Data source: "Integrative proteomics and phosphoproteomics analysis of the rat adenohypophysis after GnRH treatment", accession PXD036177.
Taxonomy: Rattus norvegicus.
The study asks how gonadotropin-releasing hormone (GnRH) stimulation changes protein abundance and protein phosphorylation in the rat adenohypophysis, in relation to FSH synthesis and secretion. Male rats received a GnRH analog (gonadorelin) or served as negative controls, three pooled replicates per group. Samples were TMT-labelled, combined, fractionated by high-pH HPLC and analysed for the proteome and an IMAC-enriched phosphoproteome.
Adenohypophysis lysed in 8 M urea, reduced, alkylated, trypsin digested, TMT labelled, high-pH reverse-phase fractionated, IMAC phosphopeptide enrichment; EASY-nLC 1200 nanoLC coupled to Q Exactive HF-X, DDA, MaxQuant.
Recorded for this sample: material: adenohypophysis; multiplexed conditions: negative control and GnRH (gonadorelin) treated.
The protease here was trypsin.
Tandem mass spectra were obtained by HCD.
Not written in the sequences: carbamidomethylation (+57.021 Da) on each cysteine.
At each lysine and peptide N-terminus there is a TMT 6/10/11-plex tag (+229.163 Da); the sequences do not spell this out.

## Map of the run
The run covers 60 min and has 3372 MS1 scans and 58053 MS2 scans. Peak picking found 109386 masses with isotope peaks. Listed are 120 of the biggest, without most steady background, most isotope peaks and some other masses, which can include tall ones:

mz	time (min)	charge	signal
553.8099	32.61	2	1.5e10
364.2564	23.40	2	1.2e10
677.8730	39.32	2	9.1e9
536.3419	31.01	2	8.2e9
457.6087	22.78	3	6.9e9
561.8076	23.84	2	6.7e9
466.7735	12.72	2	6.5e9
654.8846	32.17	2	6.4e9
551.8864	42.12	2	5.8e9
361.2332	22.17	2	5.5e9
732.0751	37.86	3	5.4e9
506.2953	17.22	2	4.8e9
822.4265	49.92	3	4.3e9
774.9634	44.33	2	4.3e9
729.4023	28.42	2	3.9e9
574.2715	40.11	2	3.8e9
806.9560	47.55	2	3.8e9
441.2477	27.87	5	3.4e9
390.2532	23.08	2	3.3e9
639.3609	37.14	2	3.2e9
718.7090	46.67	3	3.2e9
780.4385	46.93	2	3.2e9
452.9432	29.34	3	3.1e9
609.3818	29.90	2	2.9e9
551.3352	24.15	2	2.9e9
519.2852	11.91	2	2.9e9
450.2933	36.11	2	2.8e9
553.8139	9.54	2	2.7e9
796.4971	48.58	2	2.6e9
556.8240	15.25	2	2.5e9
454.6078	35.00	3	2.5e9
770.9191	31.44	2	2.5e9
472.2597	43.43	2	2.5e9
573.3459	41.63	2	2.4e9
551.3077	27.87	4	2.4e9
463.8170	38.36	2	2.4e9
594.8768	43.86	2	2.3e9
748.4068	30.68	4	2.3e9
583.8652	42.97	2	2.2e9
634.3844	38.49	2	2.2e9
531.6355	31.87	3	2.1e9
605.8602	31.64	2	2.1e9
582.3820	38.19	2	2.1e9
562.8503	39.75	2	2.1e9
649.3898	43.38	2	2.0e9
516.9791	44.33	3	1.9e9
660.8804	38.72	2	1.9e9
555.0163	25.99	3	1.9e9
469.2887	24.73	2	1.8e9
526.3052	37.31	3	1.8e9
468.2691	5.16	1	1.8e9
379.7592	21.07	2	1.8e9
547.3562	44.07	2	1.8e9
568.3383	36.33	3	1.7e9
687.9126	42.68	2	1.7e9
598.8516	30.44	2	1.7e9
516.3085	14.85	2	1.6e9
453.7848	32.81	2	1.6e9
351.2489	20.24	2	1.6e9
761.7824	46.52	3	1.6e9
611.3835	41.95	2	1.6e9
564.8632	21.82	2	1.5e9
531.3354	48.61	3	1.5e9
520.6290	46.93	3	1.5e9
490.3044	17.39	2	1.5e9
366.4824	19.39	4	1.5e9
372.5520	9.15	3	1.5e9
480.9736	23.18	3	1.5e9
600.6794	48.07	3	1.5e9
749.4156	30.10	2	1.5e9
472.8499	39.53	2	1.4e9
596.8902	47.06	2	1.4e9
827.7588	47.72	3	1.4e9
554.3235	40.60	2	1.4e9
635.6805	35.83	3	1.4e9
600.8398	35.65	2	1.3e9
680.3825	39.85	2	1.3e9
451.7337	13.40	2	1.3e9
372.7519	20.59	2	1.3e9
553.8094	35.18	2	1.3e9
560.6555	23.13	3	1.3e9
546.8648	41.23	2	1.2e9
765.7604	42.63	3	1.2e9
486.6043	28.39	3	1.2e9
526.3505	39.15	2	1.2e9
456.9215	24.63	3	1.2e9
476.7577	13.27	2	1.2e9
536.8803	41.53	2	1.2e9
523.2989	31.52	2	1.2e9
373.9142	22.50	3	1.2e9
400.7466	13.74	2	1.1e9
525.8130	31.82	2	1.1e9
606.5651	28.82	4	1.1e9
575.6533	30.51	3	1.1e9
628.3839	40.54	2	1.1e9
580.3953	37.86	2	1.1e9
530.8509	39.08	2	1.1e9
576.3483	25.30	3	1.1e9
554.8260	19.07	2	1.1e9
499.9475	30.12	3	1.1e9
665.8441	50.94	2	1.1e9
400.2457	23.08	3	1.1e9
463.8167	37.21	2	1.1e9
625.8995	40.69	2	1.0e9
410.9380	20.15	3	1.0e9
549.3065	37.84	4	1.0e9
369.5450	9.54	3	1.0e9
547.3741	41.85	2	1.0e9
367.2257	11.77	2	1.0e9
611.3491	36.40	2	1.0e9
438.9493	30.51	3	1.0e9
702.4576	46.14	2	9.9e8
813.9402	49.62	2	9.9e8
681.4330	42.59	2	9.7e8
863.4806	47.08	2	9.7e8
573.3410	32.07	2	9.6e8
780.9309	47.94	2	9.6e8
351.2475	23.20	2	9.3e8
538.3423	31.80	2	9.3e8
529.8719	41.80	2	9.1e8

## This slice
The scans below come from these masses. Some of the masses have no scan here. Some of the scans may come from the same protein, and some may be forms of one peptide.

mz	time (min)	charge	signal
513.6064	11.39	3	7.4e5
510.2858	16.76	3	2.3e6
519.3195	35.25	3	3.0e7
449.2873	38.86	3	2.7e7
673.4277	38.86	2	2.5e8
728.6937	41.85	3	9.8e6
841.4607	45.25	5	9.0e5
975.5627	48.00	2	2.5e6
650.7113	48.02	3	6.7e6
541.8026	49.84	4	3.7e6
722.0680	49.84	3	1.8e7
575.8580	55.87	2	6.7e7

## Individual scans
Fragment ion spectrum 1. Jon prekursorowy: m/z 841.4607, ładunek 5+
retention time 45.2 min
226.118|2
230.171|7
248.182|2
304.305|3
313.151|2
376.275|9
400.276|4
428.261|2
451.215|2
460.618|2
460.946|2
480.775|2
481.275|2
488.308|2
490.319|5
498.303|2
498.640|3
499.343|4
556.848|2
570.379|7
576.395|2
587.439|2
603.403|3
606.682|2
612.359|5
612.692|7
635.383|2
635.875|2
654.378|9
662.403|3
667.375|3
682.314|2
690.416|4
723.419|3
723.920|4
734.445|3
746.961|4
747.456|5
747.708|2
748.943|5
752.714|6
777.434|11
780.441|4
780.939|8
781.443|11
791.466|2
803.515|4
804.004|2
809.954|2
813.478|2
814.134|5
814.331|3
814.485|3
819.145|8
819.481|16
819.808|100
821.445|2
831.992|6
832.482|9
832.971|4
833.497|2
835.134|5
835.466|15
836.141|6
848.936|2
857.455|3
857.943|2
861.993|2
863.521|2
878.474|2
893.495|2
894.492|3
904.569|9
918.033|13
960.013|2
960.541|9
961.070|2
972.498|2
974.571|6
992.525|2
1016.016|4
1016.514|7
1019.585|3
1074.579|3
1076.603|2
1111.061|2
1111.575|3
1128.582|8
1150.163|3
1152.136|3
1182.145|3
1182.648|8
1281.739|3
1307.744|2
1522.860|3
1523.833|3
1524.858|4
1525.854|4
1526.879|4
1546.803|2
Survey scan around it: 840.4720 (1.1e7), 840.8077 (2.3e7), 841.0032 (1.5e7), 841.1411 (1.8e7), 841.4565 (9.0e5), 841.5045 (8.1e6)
Match: KPGYHAPVALLNDIPQSTEQYDPFAEHRPPK [highly likely]
Source protein: Splicing factor 3B subunit 1 (Sf3b1, G3V7T6)
Annotated peaks:
918.03 b13^2+
654.38 y9^2+
904.57 b4
376.28 y1
1128.58 y17^2+
230.17 tag ion
612.69 b13^3+ M+1
1016.51 y15^2+ M+1
570.38 y3
752.71 y17^3+
974.57 b14^2+
747.46 b10^2+ M+1
612.36 b13^3+
746.96 b10^2+
690.42 b9^2+
1016.02 y15^2+
857.46 y12^2+
498.64 b10^3+ M+1
460.62 b9^3+
1307.74 y9
498.30 b10^3+
972.50 y14^2+
587.44 b1
848.94 y12-17^2+
Likely also present: MQLKPM(+15.99)EINPEMLNK, 3+, precursor 840.47. Ions: y2 490.32, y3 603.40, y4 734.45, y6 960.54, y7 1074.58

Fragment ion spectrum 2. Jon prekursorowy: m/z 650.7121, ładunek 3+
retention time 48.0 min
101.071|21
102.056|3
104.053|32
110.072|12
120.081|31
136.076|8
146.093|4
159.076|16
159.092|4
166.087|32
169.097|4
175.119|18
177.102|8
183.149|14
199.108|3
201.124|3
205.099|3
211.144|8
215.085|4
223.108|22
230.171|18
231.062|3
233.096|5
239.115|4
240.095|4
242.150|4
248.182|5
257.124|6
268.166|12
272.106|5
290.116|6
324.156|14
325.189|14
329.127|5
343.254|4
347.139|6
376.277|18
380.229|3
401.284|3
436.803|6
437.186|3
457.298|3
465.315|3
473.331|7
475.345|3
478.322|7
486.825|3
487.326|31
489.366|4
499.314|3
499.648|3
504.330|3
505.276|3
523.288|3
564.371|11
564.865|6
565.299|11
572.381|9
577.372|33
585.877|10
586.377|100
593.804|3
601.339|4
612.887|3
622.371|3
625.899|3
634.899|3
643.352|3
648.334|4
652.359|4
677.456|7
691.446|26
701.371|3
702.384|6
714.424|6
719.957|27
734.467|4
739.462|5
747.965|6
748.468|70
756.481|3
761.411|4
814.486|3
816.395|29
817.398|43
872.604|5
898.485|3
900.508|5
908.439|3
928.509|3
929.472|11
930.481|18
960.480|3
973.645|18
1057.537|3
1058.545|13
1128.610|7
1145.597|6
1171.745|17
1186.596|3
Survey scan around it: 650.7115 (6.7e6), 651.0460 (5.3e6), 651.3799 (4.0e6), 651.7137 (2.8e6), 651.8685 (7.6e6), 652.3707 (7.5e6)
Match: KLTATPTPLGGMTGF [almost certain]
Source protein: Splicing factor 3B subunit 1 (Sf3b1, G3V7T6)
Annotated peaks:
586.38 b7^2+
748.47 b11^2+
577.37 b7-18^2+
104.05 immonium M
166.09 y1
120.08 immonium F
487.33 b5^2+
719.96 b10^2+
691.45 b9^2+
223.11 y2
973.65 b5
230.17 tag ion
1171.75 b7
159.08 internal-TG
183.15 internal-PL-28
324.16 y3
325.19 internal-PLGG
268.17 internal-PLG
211.14 internal-PL
478.32 b5-18^2+
290.12 internal-GMT
347.14 internal-GGMT
436.80 b4^2+
872.60 b4
739.46 b11-18^2+
272.11 internal-GMT-18
233.10 internal-MT
215.09 internal-MT-18
437.19 y4-18
523.29 internal-PTPLGG
634.90 b8^2+
625.90 b8-18^2+
401.28 b3^2+
205.10 y2-18
199.11 internal-TP

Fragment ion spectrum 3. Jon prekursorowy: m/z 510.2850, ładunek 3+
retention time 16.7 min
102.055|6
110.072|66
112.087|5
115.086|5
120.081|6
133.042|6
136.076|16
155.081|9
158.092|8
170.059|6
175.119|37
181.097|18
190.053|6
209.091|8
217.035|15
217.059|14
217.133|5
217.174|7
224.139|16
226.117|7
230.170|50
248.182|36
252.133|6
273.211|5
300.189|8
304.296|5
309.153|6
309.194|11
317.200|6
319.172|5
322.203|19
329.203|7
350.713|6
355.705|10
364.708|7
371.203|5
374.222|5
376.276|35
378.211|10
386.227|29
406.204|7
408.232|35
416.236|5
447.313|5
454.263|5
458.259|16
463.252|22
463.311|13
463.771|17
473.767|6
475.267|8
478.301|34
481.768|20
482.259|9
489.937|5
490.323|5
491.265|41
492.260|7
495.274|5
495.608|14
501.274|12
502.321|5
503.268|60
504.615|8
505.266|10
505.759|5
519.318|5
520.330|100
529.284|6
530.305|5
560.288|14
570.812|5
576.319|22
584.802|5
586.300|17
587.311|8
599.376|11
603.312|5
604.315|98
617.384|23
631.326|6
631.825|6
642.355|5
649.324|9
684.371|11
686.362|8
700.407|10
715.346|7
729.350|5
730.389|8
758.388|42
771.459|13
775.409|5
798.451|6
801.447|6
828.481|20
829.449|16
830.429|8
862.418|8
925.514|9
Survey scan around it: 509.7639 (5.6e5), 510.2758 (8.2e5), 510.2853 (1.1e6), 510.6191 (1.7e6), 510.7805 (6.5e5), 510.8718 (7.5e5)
Match: GSETPGAT(-18.01)PGSK [highly likely]
Source protein: Splicing factor 3B subunit 1 (Sf3b1, G3V7T6)
Annotated peaks:
520.33 y3
604.32 b4
503.27 b3
230.17 tag ion
758.39 b6
376.28 y1
386.23 y6^2+
617.38 y4
576.32 a4
828.48 y7
586.30 b4-18
771.46 y6
463.31 y2
309.19 y4^2+
599.38 y4-18
700.41 y5
475.27 a3
730.39 a6
300.19 y4-18^2+
504.62 prec-17^3+
226.12 internal-PGA
350.71 y5^2+
309.15 internal-PGAT(-18.01)
252.13 internal-AT(-18.01)P
102.06 immonium E
374.22 b2
502.32 y3-18
454.26 y8-18^2+

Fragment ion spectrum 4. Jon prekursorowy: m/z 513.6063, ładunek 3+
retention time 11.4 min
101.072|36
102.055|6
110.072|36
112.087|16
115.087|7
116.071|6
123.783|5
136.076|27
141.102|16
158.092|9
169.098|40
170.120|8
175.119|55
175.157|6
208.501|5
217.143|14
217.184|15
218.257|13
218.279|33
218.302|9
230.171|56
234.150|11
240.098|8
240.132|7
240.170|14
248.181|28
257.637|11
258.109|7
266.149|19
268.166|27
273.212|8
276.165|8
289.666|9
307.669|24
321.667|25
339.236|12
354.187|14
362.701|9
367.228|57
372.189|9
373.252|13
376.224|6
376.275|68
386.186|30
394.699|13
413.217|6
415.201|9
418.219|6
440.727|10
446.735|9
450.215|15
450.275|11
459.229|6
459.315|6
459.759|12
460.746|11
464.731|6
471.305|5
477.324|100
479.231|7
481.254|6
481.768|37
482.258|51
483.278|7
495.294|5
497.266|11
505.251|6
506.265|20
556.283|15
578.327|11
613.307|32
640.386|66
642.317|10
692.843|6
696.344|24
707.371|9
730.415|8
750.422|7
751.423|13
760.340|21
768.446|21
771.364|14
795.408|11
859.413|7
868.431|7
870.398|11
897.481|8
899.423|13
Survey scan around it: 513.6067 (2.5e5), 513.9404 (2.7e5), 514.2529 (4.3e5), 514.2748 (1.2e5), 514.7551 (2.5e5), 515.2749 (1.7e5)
Match: HM(+15.99)QEQYTK [almost certain]
Source protein: Interferon activated gene 204 (Mnda, Q5U2R8)
Annotated peaks:
477.32 y2
376.28 y1
640.39 y3
367.23 b1
230.17 tag ion
101.07 immonium Q
110.07 immonium H
386.19 b4^2+
136.08 immonium Y
321.67 b3^2+
768.45 y4
450.22 b5^2+
771.36 b4
899.42 b5
751.42 y4-17
339.24 a1
257.64 b2^2+
578.33 b3-64
642.32 b3
707.37 b4-64
897.48 y5
459.32 y2-18
102.06 immonium E

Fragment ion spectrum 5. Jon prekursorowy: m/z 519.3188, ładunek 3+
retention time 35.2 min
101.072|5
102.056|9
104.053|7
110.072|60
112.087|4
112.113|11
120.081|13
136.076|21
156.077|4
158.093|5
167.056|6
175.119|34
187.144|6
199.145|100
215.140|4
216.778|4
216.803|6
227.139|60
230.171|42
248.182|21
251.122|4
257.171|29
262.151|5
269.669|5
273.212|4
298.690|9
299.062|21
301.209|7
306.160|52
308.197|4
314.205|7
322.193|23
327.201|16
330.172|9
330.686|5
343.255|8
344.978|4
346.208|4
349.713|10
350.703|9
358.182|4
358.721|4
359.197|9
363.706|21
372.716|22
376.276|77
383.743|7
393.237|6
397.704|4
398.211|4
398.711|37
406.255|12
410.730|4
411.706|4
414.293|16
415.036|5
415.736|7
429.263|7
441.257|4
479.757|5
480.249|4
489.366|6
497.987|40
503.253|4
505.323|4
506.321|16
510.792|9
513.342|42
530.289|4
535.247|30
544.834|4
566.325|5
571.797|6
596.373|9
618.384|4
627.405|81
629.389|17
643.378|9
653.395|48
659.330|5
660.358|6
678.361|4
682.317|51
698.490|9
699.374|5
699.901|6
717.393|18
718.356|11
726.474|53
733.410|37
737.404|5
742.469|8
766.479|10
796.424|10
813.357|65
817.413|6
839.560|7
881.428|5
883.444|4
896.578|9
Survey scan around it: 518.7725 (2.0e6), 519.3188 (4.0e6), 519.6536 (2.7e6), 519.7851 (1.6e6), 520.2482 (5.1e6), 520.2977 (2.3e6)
Match: AIVNVIGM(+15.99)HK [almost certain]
Source protein: Splicing factor 3B subunit 1 (Sf3b1, G3V7T6)
Annotated peaks:
627.41 b4
376.28 y1
110.07 immonium H
726.47 b5
653.40 y4-64
230.17 tag ion
513.34 y2
497.99 prec-64^3+
257.17 y2^2+
717.39 y4
414.29 b2
327.20 y4-64^2+
766.48 y5-64
298.69 y3-64^2+
596.37 y3-64
896.58 b7
359.20 y4^2+
104.05 immonium M
839.56 b6
383.74 y5-64^2+
415.74 y5^2+
301.21 b1
330.69 y3^2+
273.21 a1

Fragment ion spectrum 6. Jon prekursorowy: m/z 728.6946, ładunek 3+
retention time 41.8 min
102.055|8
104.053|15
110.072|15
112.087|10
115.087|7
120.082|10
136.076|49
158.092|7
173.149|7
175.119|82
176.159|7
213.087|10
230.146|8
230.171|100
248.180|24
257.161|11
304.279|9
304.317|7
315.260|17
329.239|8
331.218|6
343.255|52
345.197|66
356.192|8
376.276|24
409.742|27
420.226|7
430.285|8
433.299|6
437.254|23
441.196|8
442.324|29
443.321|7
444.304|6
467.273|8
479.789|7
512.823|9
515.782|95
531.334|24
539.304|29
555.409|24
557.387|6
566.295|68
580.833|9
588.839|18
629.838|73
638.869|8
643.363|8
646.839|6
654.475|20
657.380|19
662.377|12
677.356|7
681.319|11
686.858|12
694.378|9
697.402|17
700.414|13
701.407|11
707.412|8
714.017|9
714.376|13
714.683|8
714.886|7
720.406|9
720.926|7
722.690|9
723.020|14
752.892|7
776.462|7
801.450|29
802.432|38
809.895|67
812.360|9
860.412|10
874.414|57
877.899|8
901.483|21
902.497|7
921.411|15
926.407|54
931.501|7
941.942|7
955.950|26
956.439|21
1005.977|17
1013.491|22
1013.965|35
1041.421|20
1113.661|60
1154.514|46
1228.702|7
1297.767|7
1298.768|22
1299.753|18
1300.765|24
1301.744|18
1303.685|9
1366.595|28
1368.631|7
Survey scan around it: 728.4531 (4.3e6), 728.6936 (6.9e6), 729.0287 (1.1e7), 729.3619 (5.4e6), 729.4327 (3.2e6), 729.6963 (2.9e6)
Match: ISTMRPDIDNMDEYVR [almost certain]
Source protein: Splicing factor 3B subunit 1 (Sf3b1, G3V7T6)
Annotated peaks:
230.17 tag ion
515.78 b7^2+
175.12 y1
629.84 b9^2+
566.30 y4
809.90 b12^2+
874.41 b13^2+
926.41 y7
343.26 b1
136.08 immonium Y
1154.51 y9
801.45 b5-17
1366.60 y11
409.74 b5^2+
955.95 b14^2+
531.33 b3
437.25 y3
1041.42 y8
315.26 a1
921.41 y15^2+
104.05 immonium M
723.02 prec-17^3+
662.38 b4
686.86 b10^2+
681.32 y5
257.16 y2-17
112.09 immonium R-17
213.09 internal-PD
812.36 y6
722.69 prec-18^3+
102.06 immonium E
430.29 b2
877.90 y14^2+
441.20 internal-PDID
158.09 y1-17
420.23 y3-17

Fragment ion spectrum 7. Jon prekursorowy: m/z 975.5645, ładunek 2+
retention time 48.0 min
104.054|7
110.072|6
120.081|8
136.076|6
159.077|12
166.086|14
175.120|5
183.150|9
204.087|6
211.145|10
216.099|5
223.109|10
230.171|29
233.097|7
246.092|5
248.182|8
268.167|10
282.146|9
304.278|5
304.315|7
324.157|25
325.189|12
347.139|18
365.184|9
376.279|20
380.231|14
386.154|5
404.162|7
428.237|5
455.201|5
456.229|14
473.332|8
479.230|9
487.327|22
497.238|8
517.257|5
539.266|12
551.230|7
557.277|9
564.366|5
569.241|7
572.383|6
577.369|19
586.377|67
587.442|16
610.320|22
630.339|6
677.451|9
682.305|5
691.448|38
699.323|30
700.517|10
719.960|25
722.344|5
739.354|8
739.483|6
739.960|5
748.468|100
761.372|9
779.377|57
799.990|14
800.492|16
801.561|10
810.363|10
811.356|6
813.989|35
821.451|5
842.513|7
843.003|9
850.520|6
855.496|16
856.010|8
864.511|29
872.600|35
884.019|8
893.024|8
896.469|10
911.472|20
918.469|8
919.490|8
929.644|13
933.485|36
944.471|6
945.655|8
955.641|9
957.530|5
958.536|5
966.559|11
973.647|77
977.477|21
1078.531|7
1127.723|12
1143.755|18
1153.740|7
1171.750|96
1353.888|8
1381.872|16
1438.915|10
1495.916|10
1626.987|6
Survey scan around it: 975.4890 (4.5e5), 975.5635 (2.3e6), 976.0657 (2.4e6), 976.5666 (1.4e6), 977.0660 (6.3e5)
The same neutral mass as scan 2, in a different charge state and at about the same time. The peaks in common include scan 2's b7, b7^2+, b9^2+, b10^2+, b11^2+, y1, y2 and y3.
Match: KLTATPTPLGGMTGF [almost certain]
Source protein: Splicing factor 3B subunit 1 (Sf3b1, G3V7T6)
Annotated peaks:
748.47 b11^2+
1171.75 b7
973.65 b5
586.38 b7^2+
779.38 y8
691.45 b9^2+
872.60 b4
813.99 b12^2+
864.51 b13^2+
230.17 tag ion
719.96 b10^2+
324.16 y3
977.48 y10
577.37 b7-18^2+
1143.76 a7
347.14 internal-GGMT
1381.87 b9
855.50 b13-18^2+
456.23 internal-PLGGM
166.09 y1
159.08 internal-TG
325.19 internal-PLGG
966.56 prec-18^2+
1495.92 b11
211.15 internal-PL
801.56 b3
1438.92 b10
700.52 b2
268.17 internal-PLG
223.11 y2
183.15 internal-PL-28
761.37 y8-18
955.64 b5-18
557.28 internal-PLGGMT
893.02 b14^2+
856.01 b13-17^2+
945.66 a5
120.08 immonium F
884.02 b14-18^2+
1353.89 a9
1153.74 b7-18
1078.53 y11
233.10 internal-MT
569.24 y6
104.05 immonium M
551.23 y6-18
1626.99 b12
739.96 b11-17^2+
455.20 y4
246.09 internal-GGM

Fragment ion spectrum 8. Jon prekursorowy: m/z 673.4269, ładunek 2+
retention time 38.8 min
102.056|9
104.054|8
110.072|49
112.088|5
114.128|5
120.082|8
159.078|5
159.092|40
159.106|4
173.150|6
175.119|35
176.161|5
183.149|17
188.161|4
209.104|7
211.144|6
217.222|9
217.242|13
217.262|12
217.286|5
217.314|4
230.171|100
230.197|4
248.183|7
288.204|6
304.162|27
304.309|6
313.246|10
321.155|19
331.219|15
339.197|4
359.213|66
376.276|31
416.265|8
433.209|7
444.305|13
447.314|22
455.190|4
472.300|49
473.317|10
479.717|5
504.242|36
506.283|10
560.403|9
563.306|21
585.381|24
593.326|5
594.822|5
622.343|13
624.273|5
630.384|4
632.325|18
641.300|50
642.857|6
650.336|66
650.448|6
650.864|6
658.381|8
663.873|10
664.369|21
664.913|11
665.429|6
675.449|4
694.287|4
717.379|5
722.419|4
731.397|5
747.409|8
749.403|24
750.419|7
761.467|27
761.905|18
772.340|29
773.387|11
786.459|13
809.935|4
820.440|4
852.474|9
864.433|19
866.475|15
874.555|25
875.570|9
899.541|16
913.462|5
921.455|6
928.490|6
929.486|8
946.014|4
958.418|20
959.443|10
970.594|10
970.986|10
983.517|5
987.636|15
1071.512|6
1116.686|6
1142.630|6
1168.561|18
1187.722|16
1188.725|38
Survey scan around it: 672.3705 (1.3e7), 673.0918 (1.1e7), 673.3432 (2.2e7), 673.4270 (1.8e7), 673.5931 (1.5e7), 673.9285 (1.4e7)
Match: EIISNLAK [almost certain]
Source protein: Splicing factor 3B subunit 1 (Sf3b1, G3V7T6)
Annotated peaks:
230.17 tag ion
359.21 b1
472.30 b2
376.28 y1
761.47 y5
874.56 y6
585.38 b3
447.31 y2
899.54 b6
987.64 y7
331.22 a1
444.31 a2
786.46 b5
664.91 prec-17^2+
970.59 b7
560.40 y3
102.06 immonium E

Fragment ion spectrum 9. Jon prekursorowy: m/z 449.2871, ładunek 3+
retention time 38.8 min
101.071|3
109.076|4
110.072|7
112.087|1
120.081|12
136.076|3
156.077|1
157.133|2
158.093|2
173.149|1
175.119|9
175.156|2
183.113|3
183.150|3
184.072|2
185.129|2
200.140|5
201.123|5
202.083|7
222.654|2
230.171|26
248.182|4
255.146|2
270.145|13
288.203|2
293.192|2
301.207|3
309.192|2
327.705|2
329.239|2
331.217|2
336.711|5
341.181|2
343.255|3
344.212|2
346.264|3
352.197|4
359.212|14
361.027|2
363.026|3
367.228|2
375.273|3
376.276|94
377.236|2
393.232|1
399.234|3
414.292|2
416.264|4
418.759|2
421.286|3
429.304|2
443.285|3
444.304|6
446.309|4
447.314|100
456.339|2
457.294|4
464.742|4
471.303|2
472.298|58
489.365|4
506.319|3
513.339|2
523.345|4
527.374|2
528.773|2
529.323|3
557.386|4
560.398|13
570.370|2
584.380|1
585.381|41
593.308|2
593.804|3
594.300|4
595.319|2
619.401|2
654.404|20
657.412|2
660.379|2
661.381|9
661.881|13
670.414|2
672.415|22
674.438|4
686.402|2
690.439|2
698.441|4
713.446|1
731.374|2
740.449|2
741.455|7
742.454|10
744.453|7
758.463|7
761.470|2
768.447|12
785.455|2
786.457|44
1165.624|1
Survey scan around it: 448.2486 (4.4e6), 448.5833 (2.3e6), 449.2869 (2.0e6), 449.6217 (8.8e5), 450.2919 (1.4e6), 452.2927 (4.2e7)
The same neutral mass as scan 8, at another charge and at about the same time. Shared peaks include scan 8's b1, b2, b3, b5, y1, y2, y3 and y5.
Match: EIISNLAK [almost certain]
Source protein: Splicing factor 3B subunit 1 (Sf3b1, G3V7T6)
Annotated peaks:
447.31 y2
376.28 y1
472.30 b2
786.46 b5
585.38 b3
230.17 tag ion
672.42 b4
654.40 b4-18
359.21 b1
560.40 y3
768.45 b5-18
744.45 y5-17
202.08 internal-SN
758.46 a5
444.30 a2
201.12 internal-IS
557.39 a3
674.44 y4
443.29 prec-18^3+
183.11 internal-IS-18
657.41 y4-17
761.47 y5
331.22 a1
157.13 internal-LA-28
185.13 internal-LA
429.30 y2-18
184.07 internal-SN-18

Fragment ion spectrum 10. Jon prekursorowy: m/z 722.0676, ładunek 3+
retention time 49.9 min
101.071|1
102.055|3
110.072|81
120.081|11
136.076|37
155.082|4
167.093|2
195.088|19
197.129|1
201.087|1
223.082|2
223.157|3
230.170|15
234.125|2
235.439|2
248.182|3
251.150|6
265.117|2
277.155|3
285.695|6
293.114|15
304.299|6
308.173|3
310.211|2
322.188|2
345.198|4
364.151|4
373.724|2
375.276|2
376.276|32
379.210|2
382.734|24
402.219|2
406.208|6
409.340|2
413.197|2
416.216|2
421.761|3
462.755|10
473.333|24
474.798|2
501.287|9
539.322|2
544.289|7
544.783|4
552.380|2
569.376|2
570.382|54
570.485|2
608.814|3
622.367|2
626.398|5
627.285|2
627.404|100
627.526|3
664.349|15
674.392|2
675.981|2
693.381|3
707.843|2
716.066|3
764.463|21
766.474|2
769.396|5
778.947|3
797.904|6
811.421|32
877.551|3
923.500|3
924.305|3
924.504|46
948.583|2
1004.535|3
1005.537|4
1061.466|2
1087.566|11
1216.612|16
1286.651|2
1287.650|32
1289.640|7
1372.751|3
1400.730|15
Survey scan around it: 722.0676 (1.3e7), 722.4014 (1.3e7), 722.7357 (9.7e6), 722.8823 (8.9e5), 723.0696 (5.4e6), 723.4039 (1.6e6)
Match: DGVYFLYEALHGPPK [almost certain]
Source protein: Adenylosuccinate synthetase isozyme 2 (Adss2, A6JGD7)
Annotated peaks:
627.40 y4
110.07 immonium H
570.38 y3
924.50 b6
136.08 immonium Y
1287.65 b9
376.28 y1
811.42 b5
473.33 y2
382.73 y5^2+
764.46 y5
195.09 internal-HG
1216.61 b8
664.35 b4
293.11 internal-YE
230.17 tag ion
1400.73 b10
1087.57 b7
120.08 immonium F
501.29 b3
797.90 b12^2+
285.70 y3^2+
251.15 internal-LH
769.40 b11^2+
155.08 internal-GP
345.20 b1
364.15 internal-YEA
102.06 immonium E
223.16 internal-LH-28
877.55 y6
716.07 prec-18^3+
277.16 internal-LY
308.17 internal-LHG
322.19 internal-ALH
948.58 y7
167.09 internal-HG-28
474.80 y7^2+
379.21 internal-ALHG
539.32 y8^2+
402.22 b2
265.12 internal-YE-28
201.09 internal-EA

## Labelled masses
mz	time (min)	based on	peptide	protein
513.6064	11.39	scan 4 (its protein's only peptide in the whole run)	HM(+15.99)QEQYTK	Mnda (rests on one peptide)
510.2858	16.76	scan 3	GSETPGAT(-18.01)PGSK	Sf3b1
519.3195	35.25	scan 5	AIVNVIGM(+15.99)HK	Sf3b1
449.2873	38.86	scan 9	EIISNLAK	Sf3b1
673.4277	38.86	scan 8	EIISNLAK	Sf3b1
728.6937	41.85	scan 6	ISTMRPDIDNMDEYVR	Sf3b1
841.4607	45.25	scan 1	KPGYHAPVALLNDIPQSTEQYDPFAEHRPPK	Sf3b1
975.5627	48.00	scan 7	KLTATPTPLGGMTGF	Sf3b1
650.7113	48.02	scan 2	KLTATPTPLGGMTGF	Sf3b1
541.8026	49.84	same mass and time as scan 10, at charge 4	DGVYFLYEALHGPPK	Adss2
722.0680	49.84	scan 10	DGVYFLYEALHGPPK	Adss2
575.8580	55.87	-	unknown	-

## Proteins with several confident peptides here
- Scans 1, 2, 3, 5, 6, 7, 8 and 9: 6 peptides of Splicing factor 3B subunit 1 (Sf3b1, G3V7T6). These scans cover residues 81-111, 241-252, 430-444, 595-602, 610-625 and 999-1008 of its 1304 residues.